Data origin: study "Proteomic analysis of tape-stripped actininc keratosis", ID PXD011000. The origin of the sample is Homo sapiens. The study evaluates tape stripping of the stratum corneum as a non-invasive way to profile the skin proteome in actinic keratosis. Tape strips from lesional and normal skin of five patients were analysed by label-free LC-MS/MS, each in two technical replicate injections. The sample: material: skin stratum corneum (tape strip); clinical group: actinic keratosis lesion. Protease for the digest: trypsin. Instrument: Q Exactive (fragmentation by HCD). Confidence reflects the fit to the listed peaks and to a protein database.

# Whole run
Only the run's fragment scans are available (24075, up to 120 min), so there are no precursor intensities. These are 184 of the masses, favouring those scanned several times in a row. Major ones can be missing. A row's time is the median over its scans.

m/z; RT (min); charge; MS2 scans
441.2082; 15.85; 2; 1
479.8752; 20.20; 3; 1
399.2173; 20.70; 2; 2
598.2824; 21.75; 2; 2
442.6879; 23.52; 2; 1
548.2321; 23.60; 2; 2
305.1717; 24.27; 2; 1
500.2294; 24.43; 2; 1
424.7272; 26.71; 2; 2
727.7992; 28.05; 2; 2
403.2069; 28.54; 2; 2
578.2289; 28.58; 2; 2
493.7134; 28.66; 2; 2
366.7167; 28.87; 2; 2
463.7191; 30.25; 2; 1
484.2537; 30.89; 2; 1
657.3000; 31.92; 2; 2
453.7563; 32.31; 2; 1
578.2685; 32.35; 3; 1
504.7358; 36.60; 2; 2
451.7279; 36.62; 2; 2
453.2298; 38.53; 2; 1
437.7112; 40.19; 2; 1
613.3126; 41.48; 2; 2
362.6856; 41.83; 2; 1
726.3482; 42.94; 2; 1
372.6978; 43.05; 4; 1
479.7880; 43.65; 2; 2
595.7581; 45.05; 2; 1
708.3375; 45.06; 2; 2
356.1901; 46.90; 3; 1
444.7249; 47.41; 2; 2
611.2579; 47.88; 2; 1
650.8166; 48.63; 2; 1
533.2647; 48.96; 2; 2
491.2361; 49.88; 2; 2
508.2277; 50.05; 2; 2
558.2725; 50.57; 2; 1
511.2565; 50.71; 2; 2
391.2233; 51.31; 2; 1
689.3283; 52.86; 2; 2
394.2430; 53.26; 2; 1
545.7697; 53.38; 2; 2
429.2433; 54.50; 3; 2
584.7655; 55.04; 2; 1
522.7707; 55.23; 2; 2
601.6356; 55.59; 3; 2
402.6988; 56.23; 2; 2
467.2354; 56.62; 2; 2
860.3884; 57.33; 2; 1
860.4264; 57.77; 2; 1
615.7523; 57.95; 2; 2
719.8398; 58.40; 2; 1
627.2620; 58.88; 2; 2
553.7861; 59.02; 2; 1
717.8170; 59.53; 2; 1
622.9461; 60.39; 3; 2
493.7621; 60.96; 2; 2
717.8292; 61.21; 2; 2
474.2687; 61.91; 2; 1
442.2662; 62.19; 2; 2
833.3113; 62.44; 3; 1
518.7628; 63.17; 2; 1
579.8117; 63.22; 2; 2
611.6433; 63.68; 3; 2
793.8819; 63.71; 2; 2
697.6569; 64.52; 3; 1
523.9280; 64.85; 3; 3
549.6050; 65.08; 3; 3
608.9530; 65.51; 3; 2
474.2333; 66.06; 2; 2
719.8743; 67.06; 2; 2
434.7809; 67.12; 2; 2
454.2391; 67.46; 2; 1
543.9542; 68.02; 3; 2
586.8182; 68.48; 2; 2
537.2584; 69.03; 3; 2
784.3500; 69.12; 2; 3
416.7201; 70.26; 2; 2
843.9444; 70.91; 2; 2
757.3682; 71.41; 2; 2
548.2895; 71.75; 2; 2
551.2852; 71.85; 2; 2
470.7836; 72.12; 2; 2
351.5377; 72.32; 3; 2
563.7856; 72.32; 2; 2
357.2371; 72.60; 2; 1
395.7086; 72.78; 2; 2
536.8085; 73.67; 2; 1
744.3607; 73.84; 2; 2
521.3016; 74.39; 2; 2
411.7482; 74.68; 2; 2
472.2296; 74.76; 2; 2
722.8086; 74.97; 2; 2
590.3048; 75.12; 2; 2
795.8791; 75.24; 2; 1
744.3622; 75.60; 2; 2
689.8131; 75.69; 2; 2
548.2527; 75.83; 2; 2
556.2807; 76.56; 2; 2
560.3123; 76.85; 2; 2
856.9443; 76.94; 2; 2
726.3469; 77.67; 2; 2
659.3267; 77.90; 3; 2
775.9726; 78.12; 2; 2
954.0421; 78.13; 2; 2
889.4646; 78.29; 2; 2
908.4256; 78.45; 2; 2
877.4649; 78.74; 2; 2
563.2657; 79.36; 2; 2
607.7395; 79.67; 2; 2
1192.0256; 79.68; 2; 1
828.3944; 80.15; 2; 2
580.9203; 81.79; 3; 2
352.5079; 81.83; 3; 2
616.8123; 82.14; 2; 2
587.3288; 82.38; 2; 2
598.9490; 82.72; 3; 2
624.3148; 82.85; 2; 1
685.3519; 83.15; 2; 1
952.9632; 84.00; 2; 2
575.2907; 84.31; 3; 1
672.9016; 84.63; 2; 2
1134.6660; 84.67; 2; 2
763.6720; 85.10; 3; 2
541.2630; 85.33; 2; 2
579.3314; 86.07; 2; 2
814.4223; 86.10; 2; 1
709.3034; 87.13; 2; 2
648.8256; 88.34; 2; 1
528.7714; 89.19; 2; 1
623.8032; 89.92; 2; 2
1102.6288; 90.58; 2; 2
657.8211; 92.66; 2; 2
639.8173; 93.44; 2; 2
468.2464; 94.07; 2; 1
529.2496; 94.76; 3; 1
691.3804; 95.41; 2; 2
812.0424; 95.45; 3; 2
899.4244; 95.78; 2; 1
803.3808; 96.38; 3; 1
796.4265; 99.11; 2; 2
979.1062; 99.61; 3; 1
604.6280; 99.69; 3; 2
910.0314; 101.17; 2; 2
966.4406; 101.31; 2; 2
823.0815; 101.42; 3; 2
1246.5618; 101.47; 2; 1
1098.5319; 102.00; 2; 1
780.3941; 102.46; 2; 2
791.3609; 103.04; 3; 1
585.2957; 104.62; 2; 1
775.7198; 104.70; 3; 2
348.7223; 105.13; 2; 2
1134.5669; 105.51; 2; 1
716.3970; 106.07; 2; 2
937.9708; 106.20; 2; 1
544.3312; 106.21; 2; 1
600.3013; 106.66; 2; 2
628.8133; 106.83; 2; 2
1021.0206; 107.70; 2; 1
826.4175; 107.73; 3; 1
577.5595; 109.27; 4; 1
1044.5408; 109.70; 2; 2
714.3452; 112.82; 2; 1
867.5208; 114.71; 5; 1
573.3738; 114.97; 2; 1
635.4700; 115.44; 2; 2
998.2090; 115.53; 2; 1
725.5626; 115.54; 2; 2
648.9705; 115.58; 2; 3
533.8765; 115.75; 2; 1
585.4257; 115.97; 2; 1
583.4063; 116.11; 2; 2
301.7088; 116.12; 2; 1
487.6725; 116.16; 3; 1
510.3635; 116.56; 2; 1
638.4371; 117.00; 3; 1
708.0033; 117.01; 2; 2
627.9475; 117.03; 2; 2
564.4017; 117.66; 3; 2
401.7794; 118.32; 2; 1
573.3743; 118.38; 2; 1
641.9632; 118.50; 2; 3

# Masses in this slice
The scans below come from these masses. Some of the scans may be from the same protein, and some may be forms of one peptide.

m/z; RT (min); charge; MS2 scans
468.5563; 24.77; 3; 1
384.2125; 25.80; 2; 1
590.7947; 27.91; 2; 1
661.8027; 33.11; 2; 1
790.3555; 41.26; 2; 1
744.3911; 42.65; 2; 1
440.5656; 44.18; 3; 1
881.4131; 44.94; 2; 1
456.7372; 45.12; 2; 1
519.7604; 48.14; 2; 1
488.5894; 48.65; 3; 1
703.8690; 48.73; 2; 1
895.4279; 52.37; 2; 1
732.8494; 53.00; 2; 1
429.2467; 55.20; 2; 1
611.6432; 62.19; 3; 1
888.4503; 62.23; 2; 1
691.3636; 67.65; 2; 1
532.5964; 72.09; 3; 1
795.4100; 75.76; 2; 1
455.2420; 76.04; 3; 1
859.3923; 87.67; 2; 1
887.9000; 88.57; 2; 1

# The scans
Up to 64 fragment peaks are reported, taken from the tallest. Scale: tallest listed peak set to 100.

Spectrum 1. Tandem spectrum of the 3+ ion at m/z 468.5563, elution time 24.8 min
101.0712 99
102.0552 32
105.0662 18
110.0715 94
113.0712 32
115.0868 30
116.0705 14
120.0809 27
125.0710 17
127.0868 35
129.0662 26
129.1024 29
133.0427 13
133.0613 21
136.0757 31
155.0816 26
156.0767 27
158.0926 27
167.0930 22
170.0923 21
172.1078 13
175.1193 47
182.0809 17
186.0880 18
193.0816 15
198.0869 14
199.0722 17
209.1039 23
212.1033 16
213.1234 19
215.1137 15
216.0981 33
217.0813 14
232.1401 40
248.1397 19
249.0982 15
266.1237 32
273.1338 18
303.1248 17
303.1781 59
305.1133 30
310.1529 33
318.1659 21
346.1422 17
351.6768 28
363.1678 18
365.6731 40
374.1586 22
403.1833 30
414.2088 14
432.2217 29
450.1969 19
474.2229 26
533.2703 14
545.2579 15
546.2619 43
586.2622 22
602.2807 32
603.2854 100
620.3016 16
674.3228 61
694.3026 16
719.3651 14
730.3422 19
Peak labels:
- y1+, 175.1193
- y2+, 232.1401
- y3+, 303.1781
- y4+, 432.2217
- y5+, 546.2619
- y6+, 603.2854
- y7+, 674.3228
- b2+, 129.0662
- b3+, 266.1237
- b4+, 403.1833
- b5+, 474.2229
- b6+, 545.2579
- b6++, 273.1338
- b7+, 602.2807
- b8+, 730.3422
- b8++, 365.6731
- y1-NH3+, 158.0926
- y2-NH3+, 215.1137
- y4-H2O+, 414.2088
- y6-NH3+, 586.2622
- a2+, 101.0712
- int(GQ), 186.0880
- int(AH), 209.1039
- imm(E), 102.0552
- imm(H), 110.0715
Possible peptides: {"GAHHAAGQAGNEAGR": 0.99}

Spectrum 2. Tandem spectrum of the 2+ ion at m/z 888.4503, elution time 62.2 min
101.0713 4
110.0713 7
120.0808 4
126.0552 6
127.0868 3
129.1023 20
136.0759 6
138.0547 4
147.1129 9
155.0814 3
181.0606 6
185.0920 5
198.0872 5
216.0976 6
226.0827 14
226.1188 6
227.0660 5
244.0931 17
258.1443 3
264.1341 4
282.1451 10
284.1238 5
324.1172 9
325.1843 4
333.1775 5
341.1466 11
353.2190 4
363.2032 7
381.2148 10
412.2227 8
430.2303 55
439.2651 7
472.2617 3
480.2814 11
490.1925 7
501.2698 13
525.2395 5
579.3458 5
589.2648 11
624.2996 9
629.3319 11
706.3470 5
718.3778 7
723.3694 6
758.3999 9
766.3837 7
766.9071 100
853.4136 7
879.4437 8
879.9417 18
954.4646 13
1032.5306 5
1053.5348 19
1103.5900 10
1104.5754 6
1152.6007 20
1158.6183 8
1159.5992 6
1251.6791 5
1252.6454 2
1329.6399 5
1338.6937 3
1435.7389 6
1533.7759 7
Peak labels:
- y1+, 147.1129
- y3+, 333.1775
- y4+, 430.2303
- y5+, 501.2698
- y6+, 629.3319
- y7+, 766.3837
- y8+, 853.4136
- y9+, 954.4646
- y10+, 1053.5348
- y11+, 1152.6007
- y12+, 1251.6791
- y13+, 1338.6937
- y14++, 718.3778
- y15++, 766.9071
- b2+, 244.0931
- b3+, 341.1466
- b6+, 624.2996
- b7+, 723.3694
- y1-H2O+, 129.1023
- y2-H2O+, 258.1443
- y4-H2O+, 412.2227
- y15-NH3++, 758.3999
- b2-H2O+, 226.0827
- b2-NH3+, 227.0660
- b3-NH3+, 324.1172
- b7-NH3+, 706.3470
- b13-NH3+, 1329.6399
- a1+, 101.0713
- a2+, 216.0976
- precursor-H2O++, 879.4437
- precursor-NH3++, 879.9417
- int(PG-CO), 127.0868
- int(PG), 155.0814
- int(PS), 185.0920
- int(APG), 226.1188
- int(PPS-H2O), 264.1341
- int(PPS), 282.1451
- int(PGE), 284.1238
- int(PPSV), 381.2148
- int(PPSVV), 480.2814
- imm(H), 110.0713
Possible peptides: {"QDPPSVVVTSHQAPGEK": 0.99}

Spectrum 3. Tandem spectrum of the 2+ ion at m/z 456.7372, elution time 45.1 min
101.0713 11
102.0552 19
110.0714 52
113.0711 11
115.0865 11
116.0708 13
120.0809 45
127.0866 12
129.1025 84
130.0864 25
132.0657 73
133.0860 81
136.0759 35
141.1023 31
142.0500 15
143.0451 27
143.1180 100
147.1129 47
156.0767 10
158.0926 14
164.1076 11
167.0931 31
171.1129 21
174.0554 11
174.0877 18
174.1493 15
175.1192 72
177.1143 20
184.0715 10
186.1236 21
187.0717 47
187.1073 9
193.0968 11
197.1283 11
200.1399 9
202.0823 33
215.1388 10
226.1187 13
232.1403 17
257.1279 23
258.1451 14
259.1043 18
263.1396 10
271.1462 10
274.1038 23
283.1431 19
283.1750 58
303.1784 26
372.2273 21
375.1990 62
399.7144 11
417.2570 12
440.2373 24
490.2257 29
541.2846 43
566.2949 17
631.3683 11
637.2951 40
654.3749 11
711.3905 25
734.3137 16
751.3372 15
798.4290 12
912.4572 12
Peak labels:
- y1+, 175.1192
- y2+, 232.1403
- y3+, 303.1784
- y4+, 440.2373
- y5+, 541.2846
- y5++, 271.1462
- y6+, 654.3749
- y7+, 711.3905
- y8+, 798.4290
- y8++, 399.7144
- b2+, 202.0823
- b3+, 259.1043
- y1-NH3+, 158.0926
- b2-H2O+, 184.0715
- a2+, 174.0877
- int(SGI), 258.1451
- imm(H), 110.0714
Possible peptides: {"NSGITHAGR": 0.99}

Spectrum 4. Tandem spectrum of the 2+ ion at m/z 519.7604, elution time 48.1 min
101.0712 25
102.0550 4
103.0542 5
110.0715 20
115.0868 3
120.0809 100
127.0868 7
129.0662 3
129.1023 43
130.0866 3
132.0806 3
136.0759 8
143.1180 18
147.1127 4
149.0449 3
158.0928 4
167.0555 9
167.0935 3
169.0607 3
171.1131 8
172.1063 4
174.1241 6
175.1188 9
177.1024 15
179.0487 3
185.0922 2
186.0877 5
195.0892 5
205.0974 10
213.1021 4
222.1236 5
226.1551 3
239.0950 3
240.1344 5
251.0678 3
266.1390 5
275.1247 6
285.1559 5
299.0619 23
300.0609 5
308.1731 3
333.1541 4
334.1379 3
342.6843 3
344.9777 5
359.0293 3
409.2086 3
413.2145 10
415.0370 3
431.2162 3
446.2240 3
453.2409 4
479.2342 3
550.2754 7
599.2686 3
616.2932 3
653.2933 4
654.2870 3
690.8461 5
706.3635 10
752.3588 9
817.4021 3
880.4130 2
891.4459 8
Peak labels:
- y4+, 413.2145
- y5+, 550.2754
- y7+, 706.3635
- y9+, 891.4459
- y9++, 446.2240
- b2+, 205.0974
- b3+, 333.1541
- y8-NH3+, 817.4021
- y8-NH3++, 409.2086
- a2+, 177.1024
- int(QGV), 285.1559
- int(HGL), 308.1731
- int(GVHH), 431.2162
- imm(Q), 101.0712
- imm(H), 110.0715
- imm(F), 120.0809
Possible peptides: {"FGQGVHHGLS": 0.65}

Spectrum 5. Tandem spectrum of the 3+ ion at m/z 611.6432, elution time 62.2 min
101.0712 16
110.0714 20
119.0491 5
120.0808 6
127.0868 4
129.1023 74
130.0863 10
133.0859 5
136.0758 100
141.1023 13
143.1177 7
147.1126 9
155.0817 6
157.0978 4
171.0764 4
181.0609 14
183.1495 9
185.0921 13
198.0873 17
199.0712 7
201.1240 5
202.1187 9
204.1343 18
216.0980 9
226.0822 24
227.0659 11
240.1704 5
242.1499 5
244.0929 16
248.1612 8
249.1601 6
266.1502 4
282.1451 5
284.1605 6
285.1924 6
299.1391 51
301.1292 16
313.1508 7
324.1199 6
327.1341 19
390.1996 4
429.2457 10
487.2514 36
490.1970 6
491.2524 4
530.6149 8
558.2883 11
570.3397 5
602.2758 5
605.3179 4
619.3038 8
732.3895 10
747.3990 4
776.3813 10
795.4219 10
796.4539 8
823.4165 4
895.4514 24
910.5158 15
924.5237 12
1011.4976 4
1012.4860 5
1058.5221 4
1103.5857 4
Against scan 2, this peptide measures about 57.02 Da heavier. Shared peaks include scan 2's b2+ and y1+. Shifted by that mass: scan 2's y3+ to 390.1996, y4+ to 487.2514, y5+ to 558.2883, y7+ to 823.4165, y9+ to 1011.4976.
Peak labels:
- y1+, 147.1126
- y3+, 390.1996
- y4+, 487.2514
- y5+, 558.2883
- y7+, 823.4165
- y9+, 1011.4976
- y11++, 605.3179
- y15++, 795.4219
- y15+++, 530.6149
- b2+, 244.0929
- y1-H2O+, 129.1023
- y1-NH3+, 130.0863
- b2-H2O+, 226.0822
- b2-NH3+, 227.0659
- b3-NH3+, 324.1199
- a1+, 101.0712
- a2+, 216.0980
- a3+, 313.1508
- int(PSV-H2O), 266.1502
- int(PPS), 282.1451
- int(PSV), 284.1605
- imm(H), 110.0714
Possible peptides: {"QDPPSVVVTSHQAPGE(cam)K": 0.75}

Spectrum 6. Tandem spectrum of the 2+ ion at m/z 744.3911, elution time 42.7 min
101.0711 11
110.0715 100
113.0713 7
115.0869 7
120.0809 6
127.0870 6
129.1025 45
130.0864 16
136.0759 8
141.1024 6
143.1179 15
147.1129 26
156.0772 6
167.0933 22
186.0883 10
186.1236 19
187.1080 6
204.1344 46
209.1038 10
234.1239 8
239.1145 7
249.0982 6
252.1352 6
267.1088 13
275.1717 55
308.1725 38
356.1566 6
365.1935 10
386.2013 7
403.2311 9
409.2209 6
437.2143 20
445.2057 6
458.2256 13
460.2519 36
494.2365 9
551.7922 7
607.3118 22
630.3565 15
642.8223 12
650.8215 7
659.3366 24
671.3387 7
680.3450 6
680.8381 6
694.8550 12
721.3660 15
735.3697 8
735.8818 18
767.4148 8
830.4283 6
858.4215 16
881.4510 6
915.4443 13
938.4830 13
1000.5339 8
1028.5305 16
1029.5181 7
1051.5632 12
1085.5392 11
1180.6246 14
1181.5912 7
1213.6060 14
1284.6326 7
Peak labels:
- y1+, 147.1129
- y2+, 204.1344
- y3+, 275.1717
- y4+, 403.2311
- y5+, 460.2519
- y7+, 630.3565
- y9+, 938.4830
- y10+, 1051.5632
- y12++, 659.3366
- y13++, 694.8550
- b3+, 308.1725
- b4+, 437.2143
- b7+, 858.4215
- b8+, 915.4443
- b8++, 458.2256
- b9+, 1028.5305
- b10+, 1085.5392
- b11+, 1213.6060
- b11++, 607.3118
- b12+, 1284.6326
- b12++, 642.8223
- b13++, 671.3387
- y1-H2O+, 129.1025
- y1-NH3+, 130.0864
- y2-H2O+, 186.1236
- y2-NH3+, 187.1080
- y4-NH3+, 386.2013
- y12-NH3++, 650.8215
- a2+, 143.1179
- a4+, 409.2209
- a7+, 830.4283
- a9+, 1000.5339
- precursor-NH3++, 735.8818
- int(GQ), 186.0883
- int(AH), 209.1038
- int(HE-CO), 239.1145
- int(HE-H2O), 249.0982
- int(HE), 267.1088
- int(H(cam)GI), 365.1935
- int(HEIN), 494.2365
- imm(Q), 101.0711
- imm(H), 110.0715
Possible peptides: {"VAHEINH(cam)GIGQAGK": 0.30}

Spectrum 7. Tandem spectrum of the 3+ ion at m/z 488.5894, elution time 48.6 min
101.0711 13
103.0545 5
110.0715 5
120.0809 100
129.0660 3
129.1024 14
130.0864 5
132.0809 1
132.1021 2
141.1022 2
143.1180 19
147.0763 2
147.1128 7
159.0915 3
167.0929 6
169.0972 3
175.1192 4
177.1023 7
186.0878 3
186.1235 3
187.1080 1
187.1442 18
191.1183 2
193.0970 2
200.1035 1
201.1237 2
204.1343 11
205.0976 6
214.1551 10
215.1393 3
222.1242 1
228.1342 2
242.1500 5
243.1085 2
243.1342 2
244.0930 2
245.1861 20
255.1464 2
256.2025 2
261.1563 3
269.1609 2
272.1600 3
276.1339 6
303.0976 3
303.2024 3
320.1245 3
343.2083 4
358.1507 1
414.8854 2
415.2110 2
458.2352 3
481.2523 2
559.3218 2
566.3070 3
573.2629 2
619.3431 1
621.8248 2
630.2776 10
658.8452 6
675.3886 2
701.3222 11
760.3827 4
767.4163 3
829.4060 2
Peak labels:
- y1+, 147.1128
- y2+, 204.1343
- y3+, 303.2024
- y6+, 559.3218
- y8+, 767.4163
- y9++, 481.2523
- y11++, 566.3070
- y13++, 658.8452
- b2+, 205.0976
- y1-H2O+, 129.1024
- y1-NH3+, 130.0864
- y2-H2O+, 186.1235
- y2-NH3+, 187.1080
- y12-NH3++, 621.8248
- a2+, 177.1023
- int(AG), 129.0660
- int(GQ), 186.0878
- int(AAG), 200.1035
- int(QV), 228.1342
- int(GQG), 243.1085
- imm(Q), 101.0711
- imm(H), 110.0715
- imm(F), 120.0809
Possible peptides: {"FGQGIH(cam)HAAGQVGK": 0.70}

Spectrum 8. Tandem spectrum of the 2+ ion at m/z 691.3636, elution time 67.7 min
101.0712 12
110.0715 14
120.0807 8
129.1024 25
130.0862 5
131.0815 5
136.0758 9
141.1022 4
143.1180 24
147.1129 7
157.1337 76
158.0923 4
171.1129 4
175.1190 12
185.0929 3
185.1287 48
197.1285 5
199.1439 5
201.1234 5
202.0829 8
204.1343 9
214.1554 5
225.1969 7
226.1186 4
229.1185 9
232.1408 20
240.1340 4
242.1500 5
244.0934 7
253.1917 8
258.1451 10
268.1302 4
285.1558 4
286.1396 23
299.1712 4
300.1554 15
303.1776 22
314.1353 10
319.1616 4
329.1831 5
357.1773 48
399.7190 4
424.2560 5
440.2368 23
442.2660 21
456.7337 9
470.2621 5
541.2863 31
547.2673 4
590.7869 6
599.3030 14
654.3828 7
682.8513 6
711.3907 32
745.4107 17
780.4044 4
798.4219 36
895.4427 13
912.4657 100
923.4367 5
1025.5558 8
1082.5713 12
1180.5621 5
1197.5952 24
Against scan 3, the neutral mass is about 469.25 Da heavier. Recurring here: scan 3's y1+, y2+, y3+, y4+, y5+, y7+, y8+ and y8++.
Peak labels:
- y1+, 175.1190
- y2+, 232.1408
- y3+, 303.1776
- y4+, 440.2368
- y5+, 541.2863
- y7+, 711.3907
- y8+, 798.4219
- y8++, 399.7190
- y9+, 912.4657
- y9++, 456.7337
- y10+, 1025.5558
- y11+, 1082.5713
- y12+, 1197.5952
- y12++, 599.3030
- b2+, 185.1287
- b3+, 300.1554
- b4+, 357.1773
- b5+, 470.2621
- y1-NH3+, 158.0923
- y8-H2O+, 780.4044
- y9-NH3+, 895.4427
- y12-NH3+, 1180.5621
- y12-NH3++, 590.7869
- a2+, 157.1337
- a4+, 329.1831
- a5+, 442.2660
- precursor-NH3++, 682.8513
- int(GI-CO), 143.1180
- int(GI), 171.1129
- int(LD-CO), 201.1234
- int(NS), 202.0829
- int(LD), 229.1185
- int(SGI-H2O), 240.1340
- int(SGI), 258.1451
- int(GIN), 285.1558
- int(LDG), 286.1396
- imm(H), 110.0715
Possible peptides: {"ALDGINSGITHAGR": 0.99}

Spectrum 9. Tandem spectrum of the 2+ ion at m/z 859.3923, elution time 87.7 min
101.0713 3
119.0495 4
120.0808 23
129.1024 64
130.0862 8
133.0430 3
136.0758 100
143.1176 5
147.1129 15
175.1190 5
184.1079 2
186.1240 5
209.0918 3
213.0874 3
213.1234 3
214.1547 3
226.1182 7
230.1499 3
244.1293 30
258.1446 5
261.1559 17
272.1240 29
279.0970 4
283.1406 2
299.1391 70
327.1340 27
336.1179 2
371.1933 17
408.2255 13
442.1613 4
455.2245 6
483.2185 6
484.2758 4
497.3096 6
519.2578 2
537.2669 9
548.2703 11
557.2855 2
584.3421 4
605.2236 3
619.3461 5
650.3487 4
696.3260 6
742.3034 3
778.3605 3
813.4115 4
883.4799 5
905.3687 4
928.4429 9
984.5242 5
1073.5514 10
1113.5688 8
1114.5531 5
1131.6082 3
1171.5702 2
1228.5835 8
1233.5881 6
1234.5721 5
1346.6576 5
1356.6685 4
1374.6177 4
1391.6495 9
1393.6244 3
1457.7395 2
Peak labels:
- y1+, 147.1129
- y2+, 261.1559
- y3+, 408.2255
- y4+, 537.2669
- y5+, 650.3487
- y6+, 813.4115
- y7+, 928.4429
- y9++, 557.2855
- y10+, 1228.5835
- y11+, 1391.6495
- y11++, 696.3260
- b2+, 327.1340
- b4+, 605.2236
- b7+, 905.3687
- y1-H2O+, 129.1024
- y1-NH3+, 130.0862
- y2-NH3+, 244.1293
- y4-H2O+, 519.2578
- y11-NH3+, 1374.6177
- a2+, 299.1391
- int(GK), 186.1240
- int(YD), 279.0970
- int(YDG), 336.1179
- int(YYD), 442.1613
- imm(F), 120.0808
- imm(Y), 136.0758
Possible peptides: {"YYYDGKDYIEFNK": 0.99}

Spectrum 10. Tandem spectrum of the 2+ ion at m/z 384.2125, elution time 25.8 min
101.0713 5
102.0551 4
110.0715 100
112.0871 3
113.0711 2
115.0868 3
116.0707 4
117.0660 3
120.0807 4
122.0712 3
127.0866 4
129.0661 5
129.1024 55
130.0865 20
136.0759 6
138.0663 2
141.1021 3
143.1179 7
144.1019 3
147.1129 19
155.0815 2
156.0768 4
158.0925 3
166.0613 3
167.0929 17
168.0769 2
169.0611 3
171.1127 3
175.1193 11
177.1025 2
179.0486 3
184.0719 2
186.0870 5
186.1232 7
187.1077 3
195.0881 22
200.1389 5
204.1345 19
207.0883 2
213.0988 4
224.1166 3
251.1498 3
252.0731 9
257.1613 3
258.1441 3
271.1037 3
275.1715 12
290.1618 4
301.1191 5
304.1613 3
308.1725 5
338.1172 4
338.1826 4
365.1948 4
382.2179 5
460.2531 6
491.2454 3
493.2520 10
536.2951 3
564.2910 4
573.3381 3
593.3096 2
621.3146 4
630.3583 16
Peak labels:
- y1+, 147.1129
- y2+, 204.1345
- y3+, 275.1715
- y5+, 460.2531
- y6+, 573.3381
- y7+, 630.3583
- b2+, 195.0881
- b3+, 308.1725
- b4+, 365.1948
- b5+, 493.2520
- b6+, 564.2910
- b7+, 621.3146
- y1-H2O+, 129.1024
- y1-NH3+, 130.0865
- y2-H2O+, 186.1232
- y2-NH3+, 187.1077
- y3-H2O+, 257.1613
- y3-NH3+, 258.1441
- b3-H2O+, 290.1618
- a2+, 167.0929
- a6+, 536.2951
- int(AG), 129.0661
- int(GI-CO), 143.1179
- int(GQ-CO), 158.0925
- int(GI), 171.1127
- int(GQ), 186.0870
- imm(Q), 101.0713
- imm(H), 110.0715
Possible peptides: {"HGIGQAGK": 0.99}

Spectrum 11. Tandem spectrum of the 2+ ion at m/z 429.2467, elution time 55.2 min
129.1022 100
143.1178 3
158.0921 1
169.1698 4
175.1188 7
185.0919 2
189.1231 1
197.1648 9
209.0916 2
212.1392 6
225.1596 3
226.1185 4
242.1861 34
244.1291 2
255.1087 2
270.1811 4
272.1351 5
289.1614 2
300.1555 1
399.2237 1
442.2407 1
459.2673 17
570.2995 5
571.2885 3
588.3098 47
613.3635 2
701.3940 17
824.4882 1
Peak labels:
- y1+, 175.1188
- y2+, 289.1614
- y4+, 459.2673
- y5+, 588.3098
- y6+, 701.3940
- b2+, 270.1811
- b3+, 399.2237
- y1-NH3+, 158.0921
- y2-NH3+, 272.1351
- y4-NH3+, 442.2407
- y5-H2O+, 570.2995
- y5-NH3+, 571.2885
- a1+, 129.1022
- a2+, 242.1861
- int(IEG), 300.1555
Possible peptides: {"(cam)-VIEGINR": 0.85}

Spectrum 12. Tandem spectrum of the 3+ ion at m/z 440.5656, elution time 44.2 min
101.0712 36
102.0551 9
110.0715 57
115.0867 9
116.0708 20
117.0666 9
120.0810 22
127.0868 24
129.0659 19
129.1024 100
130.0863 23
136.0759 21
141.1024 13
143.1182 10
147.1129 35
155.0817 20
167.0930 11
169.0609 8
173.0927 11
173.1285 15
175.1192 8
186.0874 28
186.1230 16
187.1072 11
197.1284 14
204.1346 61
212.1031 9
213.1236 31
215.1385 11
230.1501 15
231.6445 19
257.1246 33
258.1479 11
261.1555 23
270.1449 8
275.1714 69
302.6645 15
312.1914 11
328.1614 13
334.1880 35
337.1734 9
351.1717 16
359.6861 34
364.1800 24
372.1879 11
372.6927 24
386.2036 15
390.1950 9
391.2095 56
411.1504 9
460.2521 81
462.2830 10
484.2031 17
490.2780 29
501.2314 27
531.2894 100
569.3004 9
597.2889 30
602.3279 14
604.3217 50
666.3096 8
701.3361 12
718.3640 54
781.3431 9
Peak labels:
- y1+, 147.1129
- y2+, 204.1346
- y3+, 275.1714
- y5+, 460.2521
- y6+, 531.2894
- y7+, 602.3279
- b2+, 197.1284
- b3+, 334.1880
- b4+, 391.2095
- b5+, 490.2780
- b6+, 604.3217
- b6++, 302.6645
- b7+, 718.3640
- b7++, 359.6861
- y1-H2O+, 129.1024
- y1-NH3+, 130.0863
- y2-H2O+, 186.1230
- y2-NH3+, 187.1072
- y3-NH3+, 258.1479
- y4-NH3+, 386.2036
- b7-NH3+, 701.3361
- b7-NH3++, 351.1717
- a5+, 462.2830
- int(AG), 129.0659
- int(NA), 186.0874
- int(NAA), 257.1246
- int(VNN), 328.1614
- imm(Q), 101.0712
- imm(H), 110.0715
Possible peptides: {"(+26)-LGHGVNNAAGQAGK": 0.85}

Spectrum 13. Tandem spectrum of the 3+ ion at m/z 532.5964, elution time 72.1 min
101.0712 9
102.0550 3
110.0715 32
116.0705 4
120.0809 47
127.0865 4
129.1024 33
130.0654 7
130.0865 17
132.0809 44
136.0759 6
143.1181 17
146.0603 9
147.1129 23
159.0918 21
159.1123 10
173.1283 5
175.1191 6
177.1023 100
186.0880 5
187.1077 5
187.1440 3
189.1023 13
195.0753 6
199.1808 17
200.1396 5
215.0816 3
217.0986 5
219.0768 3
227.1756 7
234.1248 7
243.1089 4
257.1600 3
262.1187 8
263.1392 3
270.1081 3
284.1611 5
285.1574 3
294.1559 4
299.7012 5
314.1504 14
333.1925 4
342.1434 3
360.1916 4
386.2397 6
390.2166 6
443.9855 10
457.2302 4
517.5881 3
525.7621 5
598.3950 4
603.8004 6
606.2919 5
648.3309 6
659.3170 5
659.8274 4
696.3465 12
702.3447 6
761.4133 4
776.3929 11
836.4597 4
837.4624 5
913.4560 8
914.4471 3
Peak labels:
- y1+, 147.1129
- y2+, 333.1925
- y3+, 390.2166
- y5+, 606.2919
- y6++, 360.1916
- y7+, 776.3929
- y8+, 913.4560
- y8++, 457.2302
- y9++, 525.7621
- y11++, 603.8004
- y13++, 696.3465
- b2+, 262.1187
- y1-H2O+, 129.1024
- y1-NH3+, 130.0865
- y6-NH3+, 702.3447
- y12-NH3++, 659.3170
- a1+, 177.1023
- a2+, 234.1248
- int(GQ), 186.0880
- int(GQG), 243.1089
- int(QGV), 285.1574
- int(GVH), 294.1559
- imm(Q), 101.0712
- imm(E), 102.0550
- imm(H), 110.0715
- imm(F), 120.0809
- imm(W), 159.0918
Possible peptides: {"(cam)-FGQGVHHGLSEGWK": 0.85}

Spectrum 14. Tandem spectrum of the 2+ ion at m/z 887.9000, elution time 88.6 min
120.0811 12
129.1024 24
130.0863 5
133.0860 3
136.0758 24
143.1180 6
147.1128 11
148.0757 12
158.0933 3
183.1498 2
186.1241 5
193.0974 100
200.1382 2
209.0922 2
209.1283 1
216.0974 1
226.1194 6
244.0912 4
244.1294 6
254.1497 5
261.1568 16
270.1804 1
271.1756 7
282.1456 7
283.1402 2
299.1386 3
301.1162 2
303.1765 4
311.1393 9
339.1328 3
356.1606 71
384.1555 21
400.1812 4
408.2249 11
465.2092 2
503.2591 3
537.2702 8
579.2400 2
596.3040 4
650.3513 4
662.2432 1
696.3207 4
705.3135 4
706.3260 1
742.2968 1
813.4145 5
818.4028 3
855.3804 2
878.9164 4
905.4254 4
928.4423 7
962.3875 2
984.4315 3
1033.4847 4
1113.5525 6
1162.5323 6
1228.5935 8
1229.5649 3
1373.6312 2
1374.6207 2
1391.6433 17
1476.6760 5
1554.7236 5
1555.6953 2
Against scan 9, this peptide measures about 57.02 Da heavier. Shared peaks include scan 9's y3+, y4+, y5+, y6+, y7+, y10+, y11+ and y11++. Shifted by that mass: scan 9's b2+ to 384.1555, b4+ to 662.2432, b7+ to 962.3875.
Peak labels:
- y1+, 147.1128
- y2+, 261.1568
- y3+, 408.2249
- y4+, 537.2702
- y5+, 650.3513
- y6+, 813.4145
- y7+, 928.4423
- y9+, 1113.5525
- y10+, 1228.5935
- y11+, 1391.6433
- y11++, 696.3207
- y12+, 1554.7236
- b2+, 384.1555
- b4+, 662.2432
- b7+, 962.3875
- y1-H2O+, 129.1024
- y1-NH3+, 130.0863
- y2-NH3+, 244.1294
- y11-H2O+, 1373.6312
- y11-NH3+, 1374.6207
- a1+, 193.0974
- a2+, 356.1606
- int(GK), 186.1241
- imm(F), 120.0811
- imm(Y), 136.0758
Possible peptides: {"(cam)-YYYDGKDYIEFNK": 0.85}

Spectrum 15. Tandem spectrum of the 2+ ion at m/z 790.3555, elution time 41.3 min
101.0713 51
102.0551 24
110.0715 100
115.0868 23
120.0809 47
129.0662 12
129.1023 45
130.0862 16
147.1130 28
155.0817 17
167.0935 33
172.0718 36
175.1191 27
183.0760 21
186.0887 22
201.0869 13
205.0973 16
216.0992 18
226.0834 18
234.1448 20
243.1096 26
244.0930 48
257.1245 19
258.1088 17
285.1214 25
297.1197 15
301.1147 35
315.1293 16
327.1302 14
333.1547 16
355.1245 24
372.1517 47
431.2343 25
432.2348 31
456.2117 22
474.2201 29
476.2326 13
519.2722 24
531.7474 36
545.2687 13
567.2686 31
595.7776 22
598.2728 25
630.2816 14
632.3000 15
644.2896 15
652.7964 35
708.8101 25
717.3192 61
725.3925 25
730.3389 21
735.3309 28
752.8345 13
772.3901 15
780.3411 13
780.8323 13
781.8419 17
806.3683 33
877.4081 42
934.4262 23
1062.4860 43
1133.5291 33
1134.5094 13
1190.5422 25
Peak labels:
- b2+, 205.0973
- b3+, 333.1547
- b6+, 598.2728
- b7+, 735.3309
- b8+, 806.3683
- b9+, 877.4081
- b10+, 934.4262
- b11+, 1062.4860
- b11++, 531.7474
- b12+, 1133.5291
- b12++, 567.2686
- b13+, 1190.5422
- b13++, 595.7776
- b14++, 652.7964
- b15++, 717.3192
- b16++, 752.8345
- y2-H2O+, 129.0662
- y3-H2O+, 258.1088
- y4-H2O+, 372.1517
- b14-NH3++, 644.2896
- b15-NH3++, 708.8101
- precursor-NH3++, 781.8419
- int(GN), 172.0718
- int(EA-H2O), 183.0760
- int(GQ), 186.0887
- int(EA), 201.0869
- int(NE-CO), 216.0992
- int(NE-H2O), 226.0834
- int(GQG), 243.1096
- int(NE), 244.0930
- int(QGA), 257.1245
- int(NEA-H2O), 297.1197
- int(GNE), 301.1147
- int(NEA), 315.1293
- imm(Q), 101.0713
- imm(E), 102.0551
- imm(H), 110.0715
- imm(F), 120.0809
Possible peptides: {"FGQGAHHAAGQAGNEAG": 0.99}

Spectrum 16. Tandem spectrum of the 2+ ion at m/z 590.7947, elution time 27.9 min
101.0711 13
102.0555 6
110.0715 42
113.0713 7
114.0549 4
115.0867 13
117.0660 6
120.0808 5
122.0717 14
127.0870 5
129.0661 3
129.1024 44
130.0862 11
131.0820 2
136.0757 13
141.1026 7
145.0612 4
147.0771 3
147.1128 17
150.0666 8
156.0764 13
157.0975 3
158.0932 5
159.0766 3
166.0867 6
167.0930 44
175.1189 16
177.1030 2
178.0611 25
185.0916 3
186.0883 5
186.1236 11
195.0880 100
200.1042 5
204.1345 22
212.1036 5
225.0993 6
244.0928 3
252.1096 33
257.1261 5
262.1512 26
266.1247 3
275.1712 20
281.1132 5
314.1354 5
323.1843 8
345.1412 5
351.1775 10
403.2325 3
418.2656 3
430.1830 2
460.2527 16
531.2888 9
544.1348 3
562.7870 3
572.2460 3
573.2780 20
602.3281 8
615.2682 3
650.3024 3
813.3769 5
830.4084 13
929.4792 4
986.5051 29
Relative to scan 12, this peptide measures about 139.10 Da lighter. Recurring here: scan 12's y1+, y2+, y3+, y5+, y6+ and y7+. Moved by the same mass: scan 12's b3+ to 195.0880 (b2+ here), b4+ to 252.1096 (b3+ here), b5+ to 351.1775 (b4+ here).
Peak labels:
- y1+, 147.1128
- y2+, 204.1345
- y3+, 275.1712
- y4+, 403.2325
- y5+, 460.2527
- y6+, 531.2888
- y7+, 602.3281
- y9+, 830.4084
- y10+, 929.4792
- y11+, 986.5051
- b2+, 195.0880
- b3+, 252.1096
- b4+, 351.1775
- b7+, 650.3024
- y1-H2O+, 129.1024
- y1-NH3+, 130.0862
- y2-H2O+, 186.1236
- a2+, 167.0930
- a4+, 323.1843
- int(AG), 129.0661
- int(GV), 157.0975
- int(NA-CO), 158.0932
- int(NA), 186.0883
- int(QA), 200.1042
- int(NAA), 257.1261
- imm(Q), 101.0711
- imm(H), 110.0715
Possible peptides: {"GHGVNNAAGQAGK": 0.99}

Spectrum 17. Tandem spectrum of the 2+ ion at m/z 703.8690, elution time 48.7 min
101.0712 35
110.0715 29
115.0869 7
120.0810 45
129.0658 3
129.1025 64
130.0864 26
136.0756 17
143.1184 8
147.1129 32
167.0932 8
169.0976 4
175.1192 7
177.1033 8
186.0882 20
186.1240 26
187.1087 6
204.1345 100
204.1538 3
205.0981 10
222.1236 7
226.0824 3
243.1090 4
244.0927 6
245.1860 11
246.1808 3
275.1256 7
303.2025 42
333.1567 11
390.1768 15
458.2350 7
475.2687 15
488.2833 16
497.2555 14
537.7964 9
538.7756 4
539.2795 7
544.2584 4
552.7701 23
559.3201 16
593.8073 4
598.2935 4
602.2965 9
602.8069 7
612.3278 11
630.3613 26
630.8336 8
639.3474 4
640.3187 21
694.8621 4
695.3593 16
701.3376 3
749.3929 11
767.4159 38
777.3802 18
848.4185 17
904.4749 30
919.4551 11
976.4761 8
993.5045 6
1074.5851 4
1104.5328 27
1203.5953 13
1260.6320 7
Peak labels:
- y1+, 147.1129
- y2+, 204.1345
- y3+, 303.2025
- y5+, 488.2833
- y6+, 559.3201
- y7+, 630.3613
- y8+, 767.4159
- y9+, 904.4749
- y11+, 1074.5851
- y11++, 537.7964
- b2+, 205.0981
- b3+, 333.1567
- b4+, 390.1768
- b6+, 640.3187
- b7+, 777.3802
- b8+, 848.4185
- b9+, 919.4551
- b10+, 976.4761
- b11+, 1104.5328
- b11++, 552.7701
- b12+, 1203.5953
- b13+, 1260.6320
- y1-H2O+, 129.1025
- y1-NH3+, 130.0864
- y2-H2O+, 186.1240
- y2-NH3+, 187.1087
- b11-NH3++, 544.2584
- a2+, 177.1033
- a6+, 612.3278
- precursor-H2O++, 694.8621
- precursor-NH3++, 695.3593
- int(AG), 129.0658
- int(GQ), 186.0882
- int(GQG), 243.1090
- int(HH), 275.1256
- imm(Q), 101.0712
- imm(H), 110.0715
- imm(F), 120.0810
Possible peptides: {"FGQGIHHAAGQVGK": 0.99}

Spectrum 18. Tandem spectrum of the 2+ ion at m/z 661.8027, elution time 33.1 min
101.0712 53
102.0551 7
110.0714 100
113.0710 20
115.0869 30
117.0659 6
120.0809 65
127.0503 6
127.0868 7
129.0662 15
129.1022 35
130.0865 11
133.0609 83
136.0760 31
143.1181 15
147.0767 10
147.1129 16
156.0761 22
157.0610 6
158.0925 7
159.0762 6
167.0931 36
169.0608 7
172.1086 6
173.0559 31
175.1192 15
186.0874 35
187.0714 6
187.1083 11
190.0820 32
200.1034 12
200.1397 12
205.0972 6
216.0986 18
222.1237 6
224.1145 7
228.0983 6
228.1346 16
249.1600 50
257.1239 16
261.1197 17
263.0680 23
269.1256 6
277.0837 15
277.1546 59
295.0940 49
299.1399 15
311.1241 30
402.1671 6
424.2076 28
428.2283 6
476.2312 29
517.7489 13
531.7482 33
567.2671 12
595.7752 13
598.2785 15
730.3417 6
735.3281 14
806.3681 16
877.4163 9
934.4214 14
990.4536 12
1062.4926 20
Relative to scan 15, this peptide measures about 257.11 Da lighter. The peaks in common include that scan's b7+, b8+, b9+, b10+, b11+, b11++, b12++ and b13++.
Peak labels:
- y1+, 133.0609
- y2+, 190.0820
- y3+, 261.1197
- y11+, 990.4536
- b2+, 205.0972
- b6+, 598.2785
- b7+, 735.3281
- b8+, 806.3681
- b9+, 877.4163
- b10+, 934.4214
- b11+, 1062.4926
- b11++, 531.7482
- b12++, 567.2671
- b13++, 595.7752
- y2-NH3+, 173.0559
- int(AAG), 200.1034
- int(QGA), 257.1239
- imm(Q), 101.0712
- imm(H), 110.0714
- imm(F), 120.0809
Possible peptides: {"FGQGAHHAAGQAGN": 0.99}

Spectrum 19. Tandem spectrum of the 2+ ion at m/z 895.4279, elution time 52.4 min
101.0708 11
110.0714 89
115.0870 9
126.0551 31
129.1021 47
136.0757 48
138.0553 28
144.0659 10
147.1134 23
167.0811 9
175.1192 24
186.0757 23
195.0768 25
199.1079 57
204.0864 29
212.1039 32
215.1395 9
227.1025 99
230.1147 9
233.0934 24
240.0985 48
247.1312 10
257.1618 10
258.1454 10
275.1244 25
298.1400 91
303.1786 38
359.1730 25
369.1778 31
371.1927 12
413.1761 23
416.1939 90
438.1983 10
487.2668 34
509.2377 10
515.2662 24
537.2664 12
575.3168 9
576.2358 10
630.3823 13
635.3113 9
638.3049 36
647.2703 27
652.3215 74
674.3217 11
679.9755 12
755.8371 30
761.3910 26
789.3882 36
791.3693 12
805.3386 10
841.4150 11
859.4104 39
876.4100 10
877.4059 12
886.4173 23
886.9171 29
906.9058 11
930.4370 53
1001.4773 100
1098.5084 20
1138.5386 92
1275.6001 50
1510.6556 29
Peak labels:
- y1+, 175.1192
- y3+, 303.1786
- y7+, 674.3217
- y9+, 859.4104
- y10+, 930.4370
- y11+, 1001.4773
- y12+, 1138.5386
- y13+, 1275.6001
- y13++, 638.3049
- b3+, 359.1730
- b4+, 416.1939
- b5+, 515.2662
- b6+, 652.3215
- b7+, 789.3882
- a5+, 487.2668
- a7+, 761.3910
- precursor-H2O++, 886.4173
- precursor-NH3++, 886.9171
- int(HH-CO), 247.1312
- int(HH), 275.1244
- imm(Q), 101.0708
- imm(H), 110.0714
Possible peptides: {"(+26)-FGQGVHHAAGQAGNEAGR": 0.90}

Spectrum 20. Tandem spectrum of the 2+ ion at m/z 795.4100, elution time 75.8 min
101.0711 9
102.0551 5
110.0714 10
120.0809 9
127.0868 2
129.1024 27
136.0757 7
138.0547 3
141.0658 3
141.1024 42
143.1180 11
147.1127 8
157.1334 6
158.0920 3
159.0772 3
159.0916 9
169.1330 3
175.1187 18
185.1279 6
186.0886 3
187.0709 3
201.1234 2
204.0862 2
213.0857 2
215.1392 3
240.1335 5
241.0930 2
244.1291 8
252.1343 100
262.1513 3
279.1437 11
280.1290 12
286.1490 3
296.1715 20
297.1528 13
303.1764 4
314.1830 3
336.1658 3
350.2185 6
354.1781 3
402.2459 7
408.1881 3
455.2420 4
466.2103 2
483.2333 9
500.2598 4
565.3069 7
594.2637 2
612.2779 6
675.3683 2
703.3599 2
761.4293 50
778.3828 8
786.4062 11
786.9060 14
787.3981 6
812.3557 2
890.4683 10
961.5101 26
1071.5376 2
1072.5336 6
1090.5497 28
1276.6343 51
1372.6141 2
Peak labels:
- y1+, 175.1187
- y2+, 303.1764
- y3+, 402.2459
- y4+, 565.3069
- y6+, 761.4293
- y7+, 890.4683
- y8+, 961.5101
- y9+, 1090.5497
- y10+, 1276.6343
- b1+, 186.0886
- b2+, 314.1830
- b3+, 500.2598
- y2-NH3+, 286.1490
- y9-H2O+, 1072.5336
- b2-H2O+, 296.1715
- b2-NH3+, 297.1528
- b3-NH3+, 483.2333
- b4-NH3+, 612.2779
- b6-NH3+, 812.3557
- a1+, 158.0920
- precursor-H2O++, 786.4062
- imm(Q), 101.0711
- imm(E), 102.0551
- imm(Y), 136.0757
- imm(W), 159.0916
- precursor-H2O++ 13C, 786.9060
Possible peptides: {"(cam)-QKWEAEPVYVQR": 0.85}

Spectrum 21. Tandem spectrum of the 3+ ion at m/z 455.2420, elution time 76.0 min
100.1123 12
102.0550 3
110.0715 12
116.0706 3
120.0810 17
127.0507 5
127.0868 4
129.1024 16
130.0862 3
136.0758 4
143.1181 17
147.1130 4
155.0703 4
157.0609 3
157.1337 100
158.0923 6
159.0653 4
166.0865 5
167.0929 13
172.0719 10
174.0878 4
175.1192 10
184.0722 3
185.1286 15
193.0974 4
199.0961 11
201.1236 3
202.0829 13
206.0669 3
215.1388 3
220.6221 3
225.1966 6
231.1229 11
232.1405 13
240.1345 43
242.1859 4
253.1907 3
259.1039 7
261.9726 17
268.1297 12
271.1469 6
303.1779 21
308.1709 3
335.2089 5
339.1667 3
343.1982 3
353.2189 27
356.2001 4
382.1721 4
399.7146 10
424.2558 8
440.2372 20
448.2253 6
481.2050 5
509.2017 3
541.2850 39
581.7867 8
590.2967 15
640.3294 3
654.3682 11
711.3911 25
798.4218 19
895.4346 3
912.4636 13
Relative to scan 8, the neutral mass is about 18.01 Da lighter. Recurring here: that scan's y2+, y3+, y4+, y5+, y7+, y8+, y8++ and y9+. Moved by the same mass, divided by the ion's charge: that scan's b4+ to 339.1667, y12++ to 590.2967.
Peak labels:
- y1+, 175.1192
- y2+, 232.1405
- y3+, 303.1779
- y4+, 440.2372
- y4++, 220.6221
- y5+, 541.2850
- y5++, 271.1469
- y6+, 654.3682
- y7+, 711.3911
- y7++, 356.2001
- y8+, 798.4218
- y8++, 399.7146
- y9+, 912.4636
- y12++, 590.2967
- b2+, 185.1286
- b4+, 339.1667
- y1-NH3+, 158.0923
- y9-NH3+, 895.4346
- y9-NH3++, 448.2253
- y12-NH3++, 581.7867
- a2+, 157.1337
- int(NS-CO), 174.0878
- int(NS-H2O), 184.0722
- int(NS), 202.0829
- int(IT), 215.1388
- int(NSG), 259.1039
- int(LD(-h2o)G), 268.1297
- int(D(-h2o)GIN), 382.1721
- imm(H), 110.0715
Possible peptides: {"ALD(-h2o)GINSGITHAGR": 0.85}

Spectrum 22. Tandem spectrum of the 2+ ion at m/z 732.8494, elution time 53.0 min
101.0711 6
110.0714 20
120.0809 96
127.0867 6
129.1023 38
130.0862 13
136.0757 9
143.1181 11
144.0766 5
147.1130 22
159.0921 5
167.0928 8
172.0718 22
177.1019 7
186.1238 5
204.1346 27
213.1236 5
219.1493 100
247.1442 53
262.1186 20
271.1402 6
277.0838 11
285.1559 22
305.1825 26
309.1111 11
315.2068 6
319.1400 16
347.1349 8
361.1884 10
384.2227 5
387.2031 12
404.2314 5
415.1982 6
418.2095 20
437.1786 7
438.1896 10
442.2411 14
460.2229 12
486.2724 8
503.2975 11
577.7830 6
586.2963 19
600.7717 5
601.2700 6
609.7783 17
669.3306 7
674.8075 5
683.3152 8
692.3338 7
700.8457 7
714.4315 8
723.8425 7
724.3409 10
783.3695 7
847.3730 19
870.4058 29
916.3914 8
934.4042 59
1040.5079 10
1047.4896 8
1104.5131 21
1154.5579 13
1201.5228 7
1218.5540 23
Peak labels:
- y1+, 147.1130
- y2+, 204.1346
- y3+, 305.1825
- y4+, 442.2411
- y6+, 586.2963
- y8+, 847.3730
- y9+, 934.4042
- y10+, 1047.4896
- y11+, 1104.5131
- y12+, 1218.5540
- y12++, 609.7783
- y13++, 683.3152
- b2+, 247.1442
- b3+, 361.1884
- b4+, 418.2095
- y1-H2O+, 129.1023
- y1-NH3+, 130.0862
- y2-H2O+, 186.1238
- y7-CH4SO+, 669.3306
- y9-CH4SO+, 870.4058
- y9-H2O+, 916.3914
- y11-CH4SO+, 1040.5079
- y12-CH4SO+, 1154.5579
- y12-NH3+, 1201.5228
- y12-CH4SO++, 577.7830
- y12-H2O++, 600.7717
- y12-NH3++, 601.2700
- y13-NH3++, 674.8075
- a2+, 219.1493
- precursor-CH4SO++, 700.8457
- precursor-H2O++, 723.8425
- precursor-NH3++, 724.3409
- int(NG-CO), 144.0766
- int(NG), 172.0718
- int(FN), 262.1186
- int(NGL), 285.1559
- int(FNG), 319.1400
- imm(H), 110.0714
- imm(F), 120.0809
Possible peptides: {"VFNGLSNM(ox)GSHTGK": 0.99}

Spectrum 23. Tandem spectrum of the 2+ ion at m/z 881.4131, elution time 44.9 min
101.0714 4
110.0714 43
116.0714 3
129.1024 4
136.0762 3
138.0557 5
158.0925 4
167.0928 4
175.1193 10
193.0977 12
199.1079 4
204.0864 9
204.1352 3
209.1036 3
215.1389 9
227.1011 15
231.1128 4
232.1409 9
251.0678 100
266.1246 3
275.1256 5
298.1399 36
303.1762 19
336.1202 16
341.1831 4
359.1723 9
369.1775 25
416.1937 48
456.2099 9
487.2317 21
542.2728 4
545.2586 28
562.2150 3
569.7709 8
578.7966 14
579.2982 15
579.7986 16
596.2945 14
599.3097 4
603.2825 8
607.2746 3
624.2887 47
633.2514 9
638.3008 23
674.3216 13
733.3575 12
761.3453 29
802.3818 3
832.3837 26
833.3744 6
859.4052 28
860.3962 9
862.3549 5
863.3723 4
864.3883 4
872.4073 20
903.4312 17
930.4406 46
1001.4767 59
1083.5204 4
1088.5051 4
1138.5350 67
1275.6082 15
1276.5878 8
Compared with scan 1, this peptide measures about 358.16 Da heavier. Recurring here: scan 1's y1+, y2+, y3+, y6+ and y7+. Shifted by that mass: that scan's b2+ to 487.2317 (b5+ here), b3+ to 624.2887 (b6+ here), b4+ to 761.3453 (b7+ here), b5+ to 832.3837 (b8+ here), b6+ to 903.4312 (b9+ here).
Peak labels:
- y1+, 175.1193
- y2+, 232.1409
- y3+, 303.1762
- y6+, 603.2825
- y7+, 674.3216
- y8+, 802.3818
- y9+, 859.4052
- y10+, 930.4406
- y11+, 1001.4767
- y12+, 1138.5350
- y12++, 569.7709
- y13++, 638.3008
- b2+, 231.1128
- b3+, 359.1723
- b4+, 416.1937
- b5+, 487.2317
- b6+, 624.2887
- b7+, 761.3453
- b8+, 832.3837
- b9+, 903.4312
- b11+, 1088.5051
- y1-NH3+, 158.0925
- a6+, 596.2945
- a7+, 733.3575
- precursor-H2O++, 872.4073
- int(AH), 209.1036
- int(GAH), 266.1246
- int(HH), 275.1256
- imm(Q), 101.0714
- imm(H), 110.0714
Possible peptides: {"(+26)-FGQGAHHAAGQAGNEAGR": 0.90}

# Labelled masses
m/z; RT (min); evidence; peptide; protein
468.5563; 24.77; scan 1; GAHHAAGQAGNEAGR; SBSN
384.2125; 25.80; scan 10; HGIGQAGK; SBSN
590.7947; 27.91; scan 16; GHGVNNAAGQAGK; a variant or close relative of SBSN
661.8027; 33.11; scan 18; FGQGAHHAAGQAGN; SBSN
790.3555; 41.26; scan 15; FGQGAHHAAGQAGNEAG; SBSN
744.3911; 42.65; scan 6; VAHEINH(cam)GIGQAGK (only a guess); SBSN, if the peptide is right
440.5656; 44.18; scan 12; (+26)-LGHGVNNAAGQAGK; a variant or close relative of SBSN
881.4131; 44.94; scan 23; (+26)-FGQGAHHAAGQAGNEAGR; SBSN
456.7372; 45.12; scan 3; NSGITHAGR; SBSN
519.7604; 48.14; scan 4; FGQGVHHGLS (uncertain); SBSN, if the peptide is right
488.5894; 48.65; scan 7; FGQGIH(cam)HAAGQVGK (uncertain); SBSN, if the peptide is right
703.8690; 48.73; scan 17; FGQGIHHAAGQVGK; SBSN
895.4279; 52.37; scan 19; (+26)-FGQGVHHAAGQAGNEAGR; SBSN
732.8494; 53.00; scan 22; VFNGLSNM(ox)GSHTGK; SBSN
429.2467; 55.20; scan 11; (cam)-VIEGINR; SBSN
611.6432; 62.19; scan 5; QDPPSVVVTSHQAPGE(cam)K (uncertain); AZGP1, if the peptide is right
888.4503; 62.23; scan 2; QDPPSVVVTSHQAPGEK; AZGP1
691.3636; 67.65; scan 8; ALDGINSGITHAGR; SBSN
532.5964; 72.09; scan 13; (cam)-FGQGVHHGLSEGWK; SBSN
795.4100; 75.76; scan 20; (cam)-QKWEAEPVYVQR; AZGP1
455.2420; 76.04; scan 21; ALD(-h2o)GINSGITHAGR; SBSN
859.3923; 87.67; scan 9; YYYDGKDYIEFNK; AZGP1
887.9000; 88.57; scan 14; (cam)-YYYDGKDYIEFNK; AZGP1

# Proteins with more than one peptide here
- Scans 1, 3, 8, 10, 11, 12, 13, 15, 16, 17, 18, 19, 21, 22 and 23: 14 peptides of Suprabasin (SBSN, Q6UWP8) or of its close relatives. Scans 4, 6 and 7 may belong here too.
- Scans 2, 9, 14 and 20: 3 peptides of Zinc-alpha-2-glycoprotein (AZGP1, P25311). These scans cover residues 137-149, 166-177 and 204-220 of its 298 residues. Scan 5 may belong here too.